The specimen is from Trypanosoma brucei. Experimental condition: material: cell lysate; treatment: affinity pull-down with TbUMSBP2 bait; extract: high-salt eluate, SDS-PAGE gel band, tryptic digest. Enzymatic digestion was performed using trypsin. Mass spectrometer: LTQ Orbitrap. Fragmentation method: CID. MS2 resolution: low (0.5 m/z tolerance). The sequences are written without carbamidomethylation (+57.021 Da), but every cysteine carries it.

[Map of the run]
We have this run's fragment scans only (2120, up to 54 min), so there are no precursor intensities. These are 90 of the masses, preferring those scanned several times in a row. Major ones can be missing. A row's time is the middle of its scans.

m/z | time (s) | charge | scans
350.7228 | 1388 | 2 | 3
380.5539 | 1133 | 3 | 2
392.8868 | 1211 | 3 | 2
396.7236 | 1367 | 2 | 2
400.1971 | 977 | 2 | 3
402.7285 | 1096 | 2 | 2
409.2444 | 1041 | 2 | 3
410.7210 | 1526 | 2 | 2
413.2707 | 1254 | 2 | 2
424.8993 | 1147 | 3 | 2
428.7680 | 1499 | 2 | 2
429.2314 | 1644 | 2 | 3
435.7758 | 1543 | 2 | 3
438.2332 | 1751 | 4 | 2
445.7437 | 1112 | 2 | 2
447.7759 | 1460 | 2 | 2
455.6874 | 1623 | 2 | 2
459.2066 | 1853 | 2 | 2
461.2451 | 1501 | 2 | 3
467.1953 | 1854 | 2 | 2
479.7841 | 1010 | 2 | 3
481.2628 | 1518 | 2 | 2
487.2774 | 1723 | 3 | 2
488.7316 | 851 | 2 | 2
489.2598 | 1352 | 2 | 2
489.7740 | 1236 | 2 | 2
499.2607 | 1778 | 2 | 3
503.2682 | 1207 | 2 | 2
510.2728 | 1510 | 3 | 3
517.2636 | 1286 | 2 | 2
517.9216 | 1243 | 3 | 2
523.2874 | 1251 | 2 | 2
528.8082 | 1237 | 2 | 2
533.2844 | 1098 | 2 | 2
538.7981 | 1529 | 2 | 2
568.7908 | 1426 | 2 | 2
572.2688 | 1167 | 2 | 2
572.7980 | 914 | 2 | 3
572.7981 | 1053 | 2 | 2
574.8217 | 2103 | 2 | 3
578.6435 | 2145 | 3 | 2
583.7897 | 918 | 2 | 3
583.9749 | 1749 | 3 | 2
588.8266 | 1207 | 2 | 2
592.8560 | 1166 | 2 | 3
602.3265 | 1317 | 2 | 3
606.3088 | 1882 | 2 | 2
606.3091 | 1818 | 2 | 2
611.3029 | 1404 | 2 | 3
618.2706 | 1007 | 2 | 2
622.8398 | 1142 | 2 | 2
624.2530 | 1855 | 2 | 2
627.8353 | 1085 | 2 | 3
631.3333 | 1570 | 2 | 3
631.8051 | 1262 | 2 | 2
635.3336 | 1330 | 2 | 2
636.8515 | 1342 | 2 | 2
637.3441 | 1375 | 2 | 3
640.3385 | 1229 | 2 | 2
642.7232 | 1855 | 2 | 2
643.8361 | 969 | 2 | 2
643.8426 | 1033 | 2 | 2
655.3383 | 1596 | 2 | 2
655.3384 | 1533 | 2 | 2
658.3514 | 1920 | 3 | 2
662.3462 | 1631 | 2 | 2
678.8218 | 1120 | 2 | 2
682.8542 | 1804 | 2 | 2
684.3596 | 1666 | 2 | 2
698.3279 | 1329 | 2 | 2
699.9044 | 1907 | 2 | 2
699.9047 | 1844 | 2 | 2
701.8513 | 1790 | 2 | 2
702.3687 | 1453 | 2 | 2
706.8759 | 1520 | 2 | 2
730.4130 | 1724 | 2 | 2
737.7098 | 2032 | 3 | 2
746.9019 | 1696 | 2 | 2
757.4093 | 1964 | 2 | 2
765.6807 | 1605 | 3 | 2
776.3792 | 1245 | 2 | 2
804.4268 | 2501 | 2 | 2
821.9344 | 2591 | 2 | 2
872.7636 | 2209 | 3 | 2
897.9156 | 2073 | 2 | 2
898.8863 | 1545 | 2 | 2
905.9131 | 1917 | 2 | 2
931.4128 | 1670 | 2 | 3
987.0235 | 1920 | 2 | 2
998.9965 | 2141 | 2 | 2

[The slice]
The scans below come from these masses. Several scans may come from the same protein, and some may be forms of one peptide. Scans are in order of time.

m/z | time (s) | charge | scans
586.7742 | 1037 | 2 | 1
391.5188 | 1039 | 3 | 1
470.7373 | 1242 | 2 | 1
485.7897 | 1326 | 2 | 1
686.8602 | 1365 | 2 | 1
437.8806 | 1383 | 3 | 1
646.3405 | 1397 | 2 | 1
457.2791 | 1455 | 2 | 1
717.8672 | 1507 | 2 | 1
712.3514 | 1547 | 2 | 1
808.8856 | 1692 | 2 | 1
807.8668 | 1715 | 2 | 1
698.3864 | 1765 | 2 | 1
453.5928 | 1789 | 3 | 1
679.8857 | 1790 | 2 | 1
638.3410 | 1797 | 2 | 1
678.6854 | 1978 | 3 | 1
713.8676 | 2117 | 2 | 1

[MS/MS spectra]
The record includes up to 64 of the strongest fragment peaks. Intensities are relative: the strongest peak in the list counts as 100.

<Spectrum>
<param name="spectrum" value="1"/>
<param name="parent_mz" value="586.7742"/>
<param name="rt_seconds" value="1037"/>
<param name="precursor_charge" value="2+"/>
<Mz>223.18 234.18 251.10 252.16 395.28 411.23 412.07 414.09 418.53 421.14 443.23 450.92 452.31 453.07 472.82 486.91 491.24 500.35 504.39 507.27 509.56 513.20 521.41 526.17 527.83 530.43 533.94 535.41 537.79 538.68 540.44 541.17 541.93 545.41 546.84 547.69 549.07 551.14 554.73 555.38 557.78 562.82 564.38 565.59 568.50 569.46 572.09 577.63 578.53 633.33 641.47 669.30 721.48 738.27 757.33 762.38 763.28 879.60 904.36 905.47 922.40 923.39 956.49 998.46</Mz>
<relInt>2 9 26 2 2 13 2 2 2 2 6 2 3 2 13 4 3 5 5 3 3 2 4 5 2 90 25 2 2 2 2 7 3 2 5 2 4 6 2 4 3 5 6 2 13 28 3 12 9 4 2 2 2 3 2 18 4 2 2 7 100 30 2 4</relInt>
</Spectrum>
Interpreted peaks: {"y4": 504.39, "y5 +E": 633.33, "y6 +E": 762.38, "y7 +C": 922.40, "y8^2 +H": 530.43, "b2 +IH": 251.10, "b3 +C": 411.23, "b5 +EE": 669.30, "b8 +SLE": 998.46, "y7-H2O": 904.36, "y7-NH3": 905.47, "b2-NH3": 234.18, "b6-H2O": 738.27, "a2": 223.18, "parent-H2O^2": 577.63, "b3 13C": 412.07, "y6 13C": 763.28, "y7 13C": 923.39}
ID: IHCEESLER
Match confidence: high
Protein: ribose-phosphate diphosphokinase (Tb10.6k15.0970, Q38A32)

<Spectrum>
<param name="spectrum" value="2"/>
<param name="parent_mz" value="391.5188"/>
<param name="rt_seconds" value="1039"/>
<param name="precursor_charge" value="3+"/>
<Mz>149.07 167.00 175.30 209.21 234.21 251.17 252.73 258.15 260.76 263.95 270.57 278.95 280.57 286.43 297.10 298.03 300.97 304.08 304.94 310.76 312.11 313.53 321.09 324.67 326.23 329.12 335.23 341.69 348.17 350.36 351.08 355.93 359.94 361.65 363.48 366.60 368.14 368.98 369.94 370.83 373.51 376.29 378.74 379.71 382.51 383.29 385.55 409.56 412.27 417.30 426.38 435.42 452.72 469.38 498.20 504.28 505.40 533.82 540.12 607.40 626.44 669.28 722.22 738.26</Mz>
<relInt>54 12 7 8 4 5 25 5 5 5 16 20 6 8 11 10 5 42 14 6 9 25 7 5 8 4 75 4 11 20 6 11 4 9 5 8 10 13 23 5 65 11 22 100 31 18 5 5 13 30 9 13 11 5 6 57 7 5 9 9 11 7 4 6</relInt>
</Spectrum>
Same neutral mass as scan 1, at another charge and at about the same time. Shared peaks include scan 1's b2, b5 and y4.
Interpreted peaks: {"y1 +R": 175.30, "y2 +E": 304.08, "y3 +L": 417.30, "y4 +S": 504.28, "y4^2": 252.73, "b2 +IH": 251.17, "b4 +CE": 540.12, "b4^2": 270.57, "b5 +E": 669.28, "b5^2": 335.23, "b6^2 +S": 378.74, "b7^2 +L": 435.42, "b6-H2O": 738.26, "b7-H2O^2": 426.38, "y4 13C": 505.40}
ID: IHCEESLER
Match confidence: high
Protein: ribose-phosphate diphosphokinase (Tb10.6k15.0970, Q38A32)

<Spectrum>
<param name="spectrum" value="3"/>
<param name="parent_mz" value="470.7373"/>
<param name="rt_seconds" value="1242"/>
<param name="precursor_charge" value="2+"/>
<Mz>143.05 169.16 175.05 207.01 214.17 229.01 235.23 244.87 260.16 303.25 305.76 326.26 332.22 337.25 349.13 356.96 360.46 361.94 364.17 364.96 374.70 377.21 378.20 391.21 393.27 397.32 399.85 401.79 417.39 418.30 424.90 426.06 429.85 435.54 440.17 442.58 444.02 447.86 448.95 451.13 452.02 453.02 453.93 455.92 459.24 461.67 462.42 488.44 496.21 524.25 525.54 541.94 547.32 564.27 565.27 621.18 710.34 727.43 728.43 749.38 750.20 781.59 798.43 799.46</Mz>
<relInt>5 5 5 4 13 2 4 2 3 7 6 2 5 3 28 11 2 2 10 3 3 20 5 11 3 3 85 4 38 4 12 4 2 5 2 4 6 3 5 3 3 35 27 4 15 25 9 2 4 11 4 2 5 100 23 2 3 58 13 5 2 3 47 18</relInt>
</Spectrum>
Interpreted peaks: {"y2 +QR": 303.25, "y3 +N": 417.39, "y4 +F": 564.27, "y5 +Y": 727.43, "y5^2": 364.17, "y6 +A": 798.43, "y6^2": 399.85, "b2 +AA": 143.05, "b3 +A": 214.17, "b4 +Y": 377.21, "b5 +F": 524.25, "y4-NH3": 547.32, "y5-NH3": 710.34, "b7-NH3": 749.38, "parent-H2O^2": 461.67, "b4 13C": 378.20, "y3 13C": 418.30, "y4 13C": 565.27, "y5 13C": 728.43, "b7-NH3 13C": 750.20, "y6 13C": 799.46}
ID: AAAYFNQR
Match confidence: high
Protein: Ankyrin repeat protein (Tb11.02.2520, Q385S7)

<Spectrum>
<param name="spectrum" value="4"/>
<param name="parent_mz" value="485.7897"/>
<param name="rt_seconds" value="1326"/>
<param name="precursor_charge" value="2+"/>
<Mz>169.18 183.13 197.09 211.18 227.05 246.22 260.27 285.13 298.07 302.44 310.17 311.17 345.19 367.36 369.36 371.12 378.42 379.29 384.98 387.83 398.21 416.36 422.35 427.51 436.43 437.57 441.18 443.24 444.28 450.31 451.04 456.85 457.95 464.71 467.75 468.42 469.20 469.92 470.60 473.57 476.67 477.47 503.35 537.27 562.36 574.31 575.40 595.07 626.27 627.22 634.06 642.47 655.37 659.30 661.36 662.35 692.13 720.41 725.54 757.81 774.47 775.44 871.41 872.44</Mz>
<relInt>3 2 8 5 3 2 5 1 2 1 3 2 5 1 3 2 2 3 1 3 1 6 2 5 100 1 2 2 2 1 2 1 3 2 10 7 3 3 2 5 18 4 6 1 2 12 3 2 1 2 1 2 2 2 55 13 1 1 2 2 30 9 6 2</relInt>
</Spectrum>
Interpreted peaks: {"y2 +AR": 246.22, "y3 +V": 345.19, "y4 +A": 416.36, "y5 +S": 503.35, "y6 +A": 574.31, "y7 +S": 661.36, "y8 +I": 774.47, "y8^2": 387.83, "y9 +P": 871.41, "y9^2": 436.43, "b2 +VP": 197.09, "b3 +I": 310.17, "b5 +SA": 468.42, "b4-H2O": 379.29, "a2": 169.18, "parent-H2O^2": 476.67, "y6 13C": 575.40, "y7 13C": 662.35, "y8 13C": 775.44, "y9 13C": 872.44}
ID: VPISASAVAR
Match confidence: high
Protein: ribose-phosphate diphosphokinase (Tb10.6k15.0970, Q38A32)

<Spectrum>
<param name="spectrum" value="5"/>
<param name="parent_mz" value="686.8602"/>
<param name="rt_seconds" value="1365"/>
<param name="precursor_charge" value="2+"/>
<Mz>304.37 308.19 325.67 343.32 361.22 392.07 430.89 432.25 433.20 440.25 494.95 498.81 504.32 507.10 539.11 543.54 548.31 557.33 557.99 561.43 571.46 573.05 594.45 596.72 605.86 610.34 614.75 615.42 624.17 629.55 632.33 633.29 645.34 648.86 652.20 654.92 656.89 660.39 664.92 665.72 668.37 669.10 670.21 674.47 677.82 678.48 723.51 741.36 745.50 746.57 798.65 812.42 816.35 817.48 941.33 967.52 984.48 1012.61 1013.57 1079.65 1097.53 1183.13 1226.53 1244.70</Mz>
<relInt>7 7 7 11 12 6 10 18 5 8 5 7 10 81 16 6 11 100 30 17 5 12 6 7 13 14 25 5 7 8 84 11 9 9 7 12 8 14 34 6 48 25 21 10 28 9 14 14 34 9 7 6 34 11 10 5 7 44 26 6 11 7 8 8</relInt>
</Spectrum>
Interpreted peaks: {"y3 +REK": 432.25, "y4 +E": 561.43, "y5 +A": 632.33, "y6 +I": 745.50, "y7 +A": 816.35, "y9 +PV": 1012.61, "y9^2": 507.10, "b4": 361.22, "b6 +PV": 557.33, "b8 +AI": 741.36, "b9 +A": 812.42, "b11 +ER": 1097.53, "b12 +E": 1226.53, "b5-H2O": 440.25, "b7-H2O": 610.34, "b11-H2O": 1079.65, "parent-H2O^2": 677.82, "y3 13C": 433.20, "y5 13C": 633.29, "y6 13C": 746.57, "y7 13C": 817.48, "y9 13C": 1013.57}
ID: SGDTPVAIAEREK
Match confidence: high
Protein: Ankyrin repeat protein (Tb11.02.2520, Q385S7)

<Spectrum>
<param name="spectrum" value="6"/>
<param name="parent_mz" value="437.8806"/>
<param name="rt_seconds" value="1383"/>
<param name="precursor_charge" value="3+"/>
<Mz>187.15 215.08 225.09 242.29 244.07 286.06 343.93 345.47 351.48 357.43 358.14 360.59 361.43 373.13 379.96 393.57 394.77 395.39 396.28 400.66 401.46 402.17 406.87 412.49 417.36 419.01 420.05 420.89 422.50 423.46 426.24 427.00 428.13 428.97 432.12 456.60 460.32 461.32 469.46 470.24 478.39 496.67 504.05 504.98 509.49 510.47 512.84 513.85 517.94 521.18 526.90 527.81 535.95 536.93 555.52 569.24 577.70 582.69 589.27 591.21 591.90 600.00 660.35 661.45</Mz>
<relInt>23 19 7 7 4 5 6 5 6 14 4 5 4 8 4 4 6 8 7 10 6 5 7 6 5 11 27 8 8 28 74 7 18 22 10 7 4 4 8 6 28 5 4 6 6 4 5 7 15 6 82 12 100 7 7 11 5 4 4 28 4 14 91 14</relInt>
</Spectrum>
Interpreted peaks: no assignments
ID: unassigned

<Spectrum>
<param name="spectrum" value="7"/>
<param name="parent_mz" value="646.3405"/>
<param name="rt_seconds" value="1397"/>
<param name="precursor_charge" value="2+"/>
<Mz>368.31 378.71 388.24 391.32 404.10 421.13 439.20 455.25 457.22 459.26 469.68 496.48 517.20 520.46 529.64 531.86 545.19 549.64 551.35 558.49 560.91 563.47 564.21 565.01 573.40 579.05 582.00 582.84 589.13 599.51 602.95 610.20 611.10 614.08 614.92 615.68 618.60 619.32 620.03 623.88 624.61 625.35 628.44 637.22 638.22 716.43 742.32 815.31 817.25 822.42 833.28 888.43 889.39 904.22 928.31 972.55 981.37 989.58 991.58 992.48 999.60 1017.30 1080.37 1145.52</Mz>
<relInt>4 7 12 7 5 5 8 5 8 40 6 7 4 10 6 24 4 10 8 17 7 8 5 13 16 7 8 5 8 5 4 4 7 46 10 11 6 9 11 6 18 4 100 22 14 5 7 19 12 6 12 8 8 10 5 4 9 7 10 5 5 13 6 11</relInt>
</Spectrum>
Interpreted peaks: {"y3 +LQK": 388.24, "y4 +A": 459.26, "y5 +V": 558.49, "y7 +CV": 817.25, "y8 +A": 888.43, "b5": 404.10, "b9": 833.28, "b10 +A": 904.22, "b11 +L": 1017.30, "b12 +Q": 1145.52, "y9-NH3": 972.55, "b6-H2O": 457.22, "b9-H2O": 815.31, "parent-H2O^2": 637.22}
ID: AGSSTACVVALQK
Match confidence: high
Protein: Protein phosphatase (Tb03.30P12.1240, Q57Z96)

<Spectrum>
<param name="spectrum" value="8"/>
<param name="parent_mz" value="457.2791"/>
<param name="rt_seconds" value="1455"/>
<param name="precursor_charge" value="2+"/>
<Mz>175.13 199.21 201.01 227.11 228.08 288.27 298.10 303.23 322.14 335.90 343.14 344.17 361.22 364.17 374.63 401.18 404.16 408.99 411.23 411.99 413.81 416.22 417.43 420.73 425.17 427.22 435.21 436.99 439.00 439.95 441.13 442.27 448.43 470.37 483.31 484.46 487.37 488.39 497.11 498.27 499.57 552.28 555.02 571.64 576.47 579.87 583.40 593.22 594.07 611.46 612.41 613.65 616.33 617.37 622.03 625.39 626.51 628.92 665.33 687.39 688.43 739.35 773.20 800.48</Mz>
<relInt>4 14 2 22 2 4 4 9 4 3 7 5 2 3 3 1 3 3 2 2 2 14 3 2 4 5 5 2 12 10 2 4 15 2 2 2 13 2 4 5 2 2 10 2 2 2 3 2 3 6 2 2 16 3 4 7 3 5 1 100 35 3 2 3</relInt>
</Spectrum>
Interpreted peaks: {"y1 +R": 175.13, "y2 +Q": 303.23, "y3 +I": 416.22, "y4 +A": 487.37, "y5 +E": 616.33, "y6 +A": 687.39, "y7 +L": 800.48, "b2 +LL": 227.11, "b4 +AE": 427.22, "b5 +A": 498.27, "b6 +I": 611.46, "b7 +Q": 739.35, "a2": 199.21, "a6": 583.40, "parent-H2O^2": 448.43, "y4 13C": 488.39, "b6 13C": 612.41, "y5 13C": 617.37, "y6 13C": 688.43}
ID: LLAEAIQR
Match confidence: high
Protein: ribose-phosphate diphosphokinase (Tb10.6k15.0970, Q38A32)

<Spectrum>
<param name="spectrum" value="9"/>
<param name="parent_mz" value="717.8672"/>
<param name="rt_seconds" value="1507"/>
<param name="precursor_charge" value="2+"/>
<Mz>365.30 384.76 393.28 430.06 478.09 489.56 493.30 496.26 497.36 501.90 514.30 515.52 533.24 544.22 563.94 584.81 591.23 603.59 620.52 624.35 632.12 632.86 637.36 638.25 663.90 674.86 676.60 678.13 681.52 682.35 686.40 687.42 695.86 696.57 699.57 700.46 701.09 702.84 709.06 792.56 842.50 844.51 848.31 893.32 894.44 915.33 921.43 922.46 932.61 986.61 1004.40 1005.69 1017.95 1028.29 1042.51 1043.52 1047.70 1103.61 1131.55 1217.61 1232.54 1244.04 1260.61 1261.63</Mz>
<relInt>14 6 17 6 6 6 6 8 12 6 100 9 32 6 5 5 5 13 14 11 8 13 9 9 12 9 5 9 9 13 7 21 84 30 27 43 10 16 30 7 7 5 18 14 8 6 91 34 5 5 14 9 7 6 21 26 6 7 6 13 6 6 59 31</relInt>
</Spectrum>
Interpreted peaks: no assignments
ID: none found

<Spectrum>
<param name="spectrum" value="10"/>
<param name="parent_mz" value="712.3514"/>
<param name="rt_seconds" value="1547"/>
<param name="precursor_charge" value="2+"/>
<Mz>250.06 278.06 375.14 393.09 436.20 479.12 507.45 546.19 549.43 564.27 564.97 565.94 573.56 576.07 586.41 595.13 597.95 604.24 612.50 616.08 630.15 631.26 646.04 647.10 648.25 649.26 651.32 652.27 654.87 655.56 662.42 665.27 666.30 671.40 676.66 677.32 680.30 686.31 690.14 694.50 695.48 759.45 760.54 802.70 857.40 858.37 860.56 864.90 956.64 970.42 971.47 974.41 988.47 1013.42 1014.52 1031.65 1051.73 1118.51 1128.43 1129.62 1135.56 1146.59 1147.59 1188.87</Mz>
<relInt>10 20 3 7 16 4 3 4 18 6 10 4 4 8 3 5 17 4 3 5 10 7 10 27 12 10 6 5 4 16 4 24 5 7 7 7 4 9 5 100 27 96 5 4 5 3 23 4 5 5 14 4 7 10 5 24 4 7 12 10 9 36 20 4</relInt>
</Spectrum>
Interpreted peaks: {"y4": 436.20, "y5 +I": 549.43, "y6 +L": 662.42, "y7 +P": 759.45, "y8 +T": 860.56, "y10 +GN": 1031.65, "y11 +D": 1146.59, "y12^2 +Y": 655.56, "b2 +NY": 278.06, "b3 +D": 393.09, "b5 +GN": 564.27, "b6 +T": 665.27, "b9 +PLI": 988.47, "b10 +M[+15.9949]": 1135.56, "y11-H2O^2": 564.97, "b3-H2O": 375.14, "b5-H2O": 546.19, "b8-H2O": 857.40, "b9-H2O": 970.42, "b9-NH3": 971.47, "b10-NH3": 1118.51, "a2": 250.06, "b6 13C": 666.30, "y7 13C": 760.54, "y11 13C": 1147.59}
ID: NYDGNTPLIM[+15.9949]AAK
Match confidence: high
Protein: Ankyrin repeat protein (Tb11.02.2520, Q385S7)

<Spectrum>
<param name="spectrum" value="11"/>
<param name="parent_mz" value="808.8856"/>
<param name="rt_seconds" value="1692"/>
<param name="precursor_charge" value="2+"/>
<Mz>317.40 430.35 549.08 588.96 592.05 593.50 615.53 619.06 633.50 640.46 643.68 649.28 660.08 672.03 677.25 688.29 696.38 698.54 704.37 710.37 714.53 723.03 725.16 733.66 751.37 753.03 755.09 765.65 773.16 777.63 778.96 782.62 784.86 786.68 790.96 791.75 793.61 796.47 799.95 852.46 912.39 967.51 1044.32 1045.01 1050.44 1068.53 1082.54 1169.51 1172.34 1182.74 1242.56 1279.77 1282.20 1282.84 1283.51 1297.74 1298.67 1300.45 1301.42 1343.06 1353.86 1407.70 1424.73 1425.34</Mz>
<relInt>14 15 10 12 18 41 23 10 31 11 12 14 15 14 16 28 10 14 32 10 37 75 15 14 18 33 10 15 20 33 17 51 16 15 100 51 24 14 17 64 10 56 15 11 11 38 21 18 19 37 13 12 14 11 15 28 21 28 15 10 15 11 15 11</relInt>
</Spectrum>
Interpreted peaks: {"y3 +AAR": 317.40, "y4 +I": 430.35, "y5 +Y": 593.50, "y7 +SA": 751.37, "y8 +T": 852.46, "y9 +D": 967.51, "y10 +T": 1068.53, "y11 +N": 1182.74, "y11^2": 592.05, "y12 +D": 1297.74, "y12^2": 649.28, "y13^2 +F": 723.03, "b5": 549.08, "b12": 1300.45, "y10-H2O": 1050.44, "b11-H2O": 1169.51, "b12-NH3": 1283.51, "b14-H2O": 1424.73, "parent-H2O^2": 799.95, "y12 13C": 1298.67, "b12 13C": 1301.42}
ID: TAFDNTDTSAYIAAR
Match confidence: high
Protein: Cap-specific mRNA (nucleoside-2'-O-)-methyltransferase 1 (MTR1, Q38AH0)

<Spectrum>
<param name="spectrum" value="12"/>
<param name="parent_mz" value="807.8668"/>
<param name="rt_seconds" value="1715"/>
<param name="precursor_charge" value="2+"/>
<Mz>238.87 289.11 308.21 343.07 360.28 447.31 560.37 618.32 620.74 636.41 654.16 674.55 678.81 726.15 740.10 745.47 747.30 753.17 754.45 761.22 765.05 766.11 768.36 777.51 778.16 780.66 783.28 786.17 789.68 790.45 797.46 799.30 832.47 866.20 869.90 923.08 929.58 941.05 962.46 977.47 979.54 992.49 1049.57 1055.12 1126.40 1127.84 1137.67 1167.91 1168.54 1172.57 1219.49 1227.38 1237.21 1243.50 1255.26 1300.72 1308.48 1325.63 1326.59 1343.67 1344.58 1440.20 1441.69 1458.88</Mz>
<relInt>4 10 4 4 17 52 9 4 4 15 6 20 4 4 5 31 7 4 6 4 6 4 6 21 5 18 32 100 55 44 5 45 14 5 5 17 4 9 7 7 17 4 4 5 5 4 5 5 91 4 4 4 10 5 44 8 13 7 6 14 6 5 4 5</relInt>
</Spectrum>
Interpreted peaks: {"y2 +NR": 289.11, "y3 +A": 360.28, "y4 +S": 447.31, "y5 +L": 560.37, "y6 +N": 674.55, "y7 +A": 745.47, "y8 +S": 832.47, "y9 +F": 979.54, "b6": 636.41, "b7 +F": 783.28, "b11": 1168.54, "b13 +SA": 1326.59, "y9-NH3": 962.46, "b6-H2O": 618.32, "b13-H2O": 1308.48, "parent-H2O^2": 799.30}
ID: [+42.0106]-SSSTCAFSANLSANR
Match confidence: high
Protein: ribose-phosphate diphosphokinase (Tb10.6k15.0970, Q38A32)

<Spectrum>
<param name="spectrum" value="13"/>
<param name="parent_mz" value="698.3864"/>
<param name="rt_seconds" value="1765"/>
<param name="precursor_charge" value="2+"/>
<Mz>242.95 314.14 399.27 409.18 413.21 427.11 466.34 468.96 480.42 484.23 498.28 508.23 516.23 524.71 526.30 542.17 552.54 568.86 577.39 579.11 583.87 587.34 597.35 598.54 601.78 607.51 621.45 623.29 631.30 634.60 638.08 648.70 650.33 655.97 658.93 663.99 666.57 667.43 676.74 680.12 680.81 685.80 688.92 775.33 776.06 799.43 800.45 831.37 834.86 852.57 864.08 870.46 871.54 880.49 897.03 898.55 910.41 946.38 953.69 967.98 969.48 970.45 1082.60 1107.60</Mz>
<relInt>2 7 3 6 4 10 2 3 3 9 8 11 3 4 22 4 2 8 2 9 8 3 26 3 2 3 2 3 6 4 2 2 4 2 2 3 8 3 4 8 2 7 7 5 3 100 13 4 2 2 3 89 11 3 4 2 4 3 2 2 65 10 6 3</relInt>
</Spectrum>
Interpreted peaks: {"y5": 516.23, "y6 +A": 587.34, "y8 +PD": 799.43, "y9 +A": 870.46, "y10 +V": 969.48, "y11 +I": 1082.60, "b3 +ELA": 314.14, "b4 +I": 427.11, "b5 +V": 526.30, "b6 +A": 597.35, "b9 +PDA": 880.49, "b12 +GAV": 1107.60, "b4-H2O": 409.18, "b5-H2O": 508.23, "a4": 399.27, "b6 13C": 598.54, "y8 13C": 800.45, "y9 13C": 871.54, "y10 13C": 970.45}
ID: ELAIVAPDAGAVNR
Match confidence: high
Protein: ribose-phosphate diphosphokinase (Tb10.6k15.0970, Q38A32)

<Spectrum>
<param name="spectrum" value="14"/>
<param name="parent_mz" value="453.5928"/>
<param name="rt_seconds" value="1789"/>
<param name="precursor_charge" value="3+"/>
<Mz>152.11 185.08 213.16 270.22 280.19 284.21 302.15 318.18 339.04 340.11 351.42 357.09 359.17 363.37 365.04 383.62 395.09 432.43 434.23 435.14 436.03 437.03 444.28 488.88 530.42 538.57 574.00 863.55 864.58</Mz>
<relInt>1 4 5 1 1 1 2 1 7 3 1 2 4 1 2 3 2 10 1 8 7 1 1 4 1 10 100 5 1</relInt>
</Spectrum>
Interpreted peaks: {"y7": 863.55, "y7^2": 432.43, "y8^2 +I": 488.88, "y9^2 +V": 538.57, "y10^2 +A": 574.00, "b2 +VI": 213.16, "a2": 185.08, "y7 13C": 864.58}
ID: VIAVIPHYGYAR
Match confidence: fairly high
Protein: ribose-phosphate diphosphokinase (Tb10.6k15.0970, Q38A32)

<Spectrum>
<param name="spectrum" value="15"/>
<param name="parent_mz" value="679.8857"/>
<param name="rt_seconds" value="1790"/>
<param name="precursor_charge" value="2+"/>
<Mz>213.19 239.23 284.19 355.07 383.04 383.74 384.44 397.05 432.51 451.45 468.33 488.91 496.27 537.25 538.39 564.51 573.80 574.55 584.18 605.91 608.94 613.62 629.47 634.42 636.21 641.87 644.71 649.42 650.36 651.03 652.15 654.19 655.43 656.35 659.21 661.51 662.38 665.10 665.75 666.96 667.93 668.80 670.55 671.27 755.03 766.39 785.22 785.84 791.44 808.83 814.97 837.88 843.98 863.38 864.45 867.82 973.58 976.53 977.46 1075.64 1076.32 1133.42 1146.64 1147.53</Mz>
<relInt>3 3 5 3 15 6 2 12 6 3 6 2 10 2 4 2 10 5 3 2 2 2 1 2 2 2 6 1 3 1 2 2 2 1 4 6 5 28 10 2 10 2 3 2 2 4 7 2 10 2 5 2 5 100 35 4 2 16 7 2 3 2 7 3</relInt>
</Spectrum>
Same neutral mass as scan 14, in a different charge state and at about the same time. The peaks in common include scan 14's b2, y7, y8^2, y9^2 and y10^2.
Interpreted peaks: {"y6": 766.39, "y6^2": 383.74, "y7 +P": 863.38, "y8 +I": 976.53, "y8^2": 488.91, "y9^2 +V": 538.39, "y10 +A": 1146.64, "y10^2": 573.80, "b2 +VI": 213.19, "b3 +A": 284.19, "b5 +VI": 496.27, "a5": 468.33, "y7 13C": 864.45, "y8 13C": 977.46, "y10 13C": 1147.53}
ID: VIAVIPHYGYAR
Match confidence: high
Protein: ribose-phosphate diphosphokinase (Tb10.6k15.0970, Q38A32)

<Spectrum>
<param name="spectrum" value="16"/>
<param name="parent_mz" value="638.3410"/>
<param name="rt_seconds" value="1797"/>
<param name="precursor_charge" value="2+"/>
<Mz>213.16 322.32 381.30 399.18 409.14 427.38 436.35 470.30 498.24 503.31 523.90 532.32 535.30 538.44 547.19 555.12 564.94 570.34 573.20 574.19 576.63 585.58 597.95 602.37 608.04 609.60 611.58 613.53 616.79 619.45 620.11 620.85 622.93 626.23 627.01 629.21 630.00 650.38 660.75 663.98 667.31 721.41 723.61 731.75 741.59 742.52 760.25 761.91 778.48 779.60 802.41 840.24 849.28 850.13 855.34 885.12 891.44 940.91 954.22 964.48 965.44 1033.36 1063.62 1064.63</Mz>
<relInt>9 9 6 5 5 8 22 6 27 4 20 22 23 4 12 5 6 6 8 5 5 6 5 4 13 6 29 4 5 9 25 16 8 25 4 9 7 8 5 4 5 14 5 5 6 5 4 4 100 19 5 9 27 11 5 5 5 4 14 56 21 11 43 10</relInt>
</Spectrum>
Interpreted peaks: {"y2 +FR": 322.32, "y3 +N": 436.35, "y4 +V": 535.30, "y5 +D": 650.38, "y6 +A": 721.41, "y7 +G": 778.48, "y8 +A": 849.28, "y9 +D": 964.48, "y10 +V": 1063.62, "y10^2": 532.32, "b2 +VL": 213.16, "b4 +VD": 427.38, "b5 +A": 498.24, "b6 +G": 555.12, "b7 +A": 626.23, "b9 +DV": 840.24, "y7-H2O": 760.25, "b4-H2O": 409.14, "a4": 399.18, "a5": 470.30, "parent-H2O^2": 629.21, "y7 13C": 779.60, "y8 13C": 850.13, "y9 13C": 965.44, "y10 13C": 1064.63}
ID: VLVDAGADVNFR
Match confidence: high
Protein: Ankyrin repeat protein (Tb11.02.2520, Q385S7)

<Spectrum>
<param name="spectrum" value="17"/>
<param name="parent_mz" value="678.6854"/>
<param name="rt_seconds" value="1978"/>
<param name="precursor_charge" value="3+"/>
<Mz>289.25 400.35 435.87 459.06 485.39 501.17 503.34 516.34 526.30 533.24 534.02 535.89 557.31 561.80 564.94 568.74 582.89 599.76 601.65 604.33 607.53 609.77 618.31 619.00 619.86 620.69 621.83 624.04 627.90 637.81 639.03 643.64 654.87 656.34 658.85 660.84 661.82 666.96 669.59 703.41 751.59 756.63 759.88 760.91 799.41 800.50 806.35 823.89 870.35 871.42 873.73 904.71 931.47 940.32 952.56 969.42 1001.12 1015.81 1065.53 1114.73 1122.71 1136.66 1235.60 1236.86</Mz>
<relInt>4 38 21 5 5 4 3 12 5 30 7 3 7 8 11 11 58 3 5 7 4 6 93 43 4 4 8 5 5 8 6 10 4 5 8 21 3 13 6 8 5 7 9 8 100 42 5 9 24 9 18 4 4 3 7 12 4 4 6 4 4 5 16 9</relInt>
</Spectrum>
Relative to scan 13, the neutral mass is about 638.28 Da heavier. The peaks in common include that scan's y5, y8 and y10. Moved by the same mass: scan 13's b4 to 1065.53 (b9 here), b6 to 1235.60 (b11 here).
Interpreted peaks: {"y2 +NR": 289.25, "y5 +GAV": 516.34, "y8 +PDA": 799.41, "y8^2": 400.35, "y9^2 +A": 435.87, "y10 +V": 969.42, "y10^2": 485.39, "b9": 1065.53, "b9^2": 533.24, "b10^2 +V": 582.89, "b11 +A": 1235.60, "b11^2": 618.31, "b12^2 +P": 666.96, "b14^2 +DA": 759.88, "b16^2 +GA": 823.89, "b17^2 +V": 873.73, "y12-NH3^2 or y12-H2O^2": 568.74, "y9 or y17^2": 870.35, "y8 13C": 800.50}
ID: M[+15.9949]FDTKELAIVAPDAGAVNR
Match confidence: high
Protein: ribose-phosphate diphosphokinase (Tb10.6k15.0970, Q38A32)

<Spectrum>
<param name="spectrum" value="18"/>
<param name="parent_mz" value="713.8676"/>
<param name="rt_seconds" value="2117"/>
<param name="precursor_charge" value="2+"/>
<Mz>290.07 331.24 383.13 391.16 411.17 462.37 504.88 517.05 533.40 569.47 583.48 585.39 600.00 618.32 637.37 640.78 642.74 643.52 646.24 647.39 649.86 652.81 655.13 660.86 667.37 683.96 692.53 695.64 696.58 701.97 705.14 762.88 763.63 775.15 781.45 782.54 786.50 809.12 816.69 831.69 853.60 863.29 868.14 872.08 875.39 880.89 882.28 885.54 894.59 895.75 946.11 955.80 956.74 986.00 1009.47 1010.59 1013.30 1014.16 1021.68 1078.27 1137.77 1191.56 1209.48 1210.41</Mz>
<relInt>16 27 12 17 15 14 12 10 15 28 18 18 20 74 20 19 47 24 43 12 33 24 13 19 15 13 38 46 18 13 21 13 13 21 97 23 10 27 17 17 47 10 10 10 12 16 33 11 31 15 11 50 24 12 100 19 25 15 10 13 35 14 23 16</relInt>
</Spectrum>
Interpreted peaks: {"y3 +LAK": 331.24, "y6 +TDA": 618.32, "y7 +Y": 781.45, "y7^2": 391.16, "y8 +I": 894.59, "y9 +D": 1009.47, "y10 +Q": 1137.77, "y10^2": 569.47, "y11^2 +F": 642.74, "b3 +AAF": 290.07, "b5 +QD": 533.40, "b6 +I": 646.24, "b11": 1209.48, "b11-H2O": 1191.56, "parent-H2O^2": 705.14, "b6 13C": 647.39, "y7 13C": 782.54, "y8 13C": 895.75, "y9 13C": 1010.59, "b11 13C": 1210.41}
ID: AAFQDIYTDALAK
Match confidence: high
Protein: PSP1 C-terminal domain-containing protein (Tb10.6k15.1070, Q38A41)

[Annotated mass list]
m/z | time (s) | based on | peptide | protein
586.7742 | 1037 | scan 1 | IHCEESLER | ribose-phosphate diphosphokinase (Q38A32)
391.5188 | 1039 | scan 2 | IHCEESLER | ribose-phosphate diphosphokinase (Q38A32)
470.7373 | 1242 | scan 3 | AAAYFNQR | Ankyrin repeat protein (Q385S7)
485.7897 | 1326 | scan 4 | VPISASAVAR | ribose-phosphate diphosphokinase (Q38A32)
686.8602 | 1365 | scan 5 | SGDTPVAIAEREK | Ankyrin repeat protein (Q385S7)
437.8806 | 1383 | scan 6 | no label | -
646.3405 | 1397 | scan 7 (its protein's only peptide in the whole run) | AGSSTACVVALQK | Protein phosphatase (Q57Z96) (rests on one peptide)
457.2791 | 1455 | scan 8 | LLAEAIQR | ribose-phosphate diphosphokinase (Q38A32)
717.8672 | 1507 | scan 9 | no label | -
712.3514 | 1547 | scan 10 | NYDGNTPLIM[+15.9949]AAK | Ankyrin repeat protein (Q385S7)
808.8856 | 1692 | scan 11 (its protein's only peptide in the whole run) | TAFDNTDTSAYIAAR | MTR1 (rests on one peptide)
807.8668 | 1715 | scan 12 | [+42.0106]-SSSTCAFSANLSANR | ribose-phosphate diphosphokinase (Q38A32)
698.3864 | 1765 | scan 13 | ELAIVAPDAGAVNR | ribose-phosphate diphosphokinase (Q38A32)
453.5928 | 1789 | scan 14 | VIAVIPHYGYAR | ribose-phosphate diphosphokinase (Q38A32)
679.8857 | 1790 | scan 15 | VIAVIPHYGYAR | ribose-phosphate diphosphokinase (Q38A32)
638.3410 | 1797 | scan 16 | VLVDAGADVNFR | Ankyrin repeat protein (Q385S7)
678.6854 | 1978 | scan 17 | M[+15.9949]FDTKELAIVAPDAGAVNR | ribose-phosphate diphosphokinase (Q38A32)
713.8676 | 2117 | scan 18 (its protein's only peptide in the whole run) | AAFQDIYTDALAK | PSP1 C-terminal domain-containing protein (Q38A41) (rests on one peptide)

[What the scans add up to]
- Scans 1, 2, 4, 8, 12, 13, 14, 15 and 17: 7 peptides of ribose-phosphate diphosphokinase (Tb10.6k15.0970, Q38A32). These scans cover residues 2-16, 105-116, 125-134, 180-198 and 318-334 of its 377 residues.
- Scans 3, 5, 10 and 16: 4 peptides of Ankyrin repeat protein (Tb11.02.2520, Q385S7). These scans cover residues 74-86, 95-106, 243-255 and 318-325 of its 392 residues.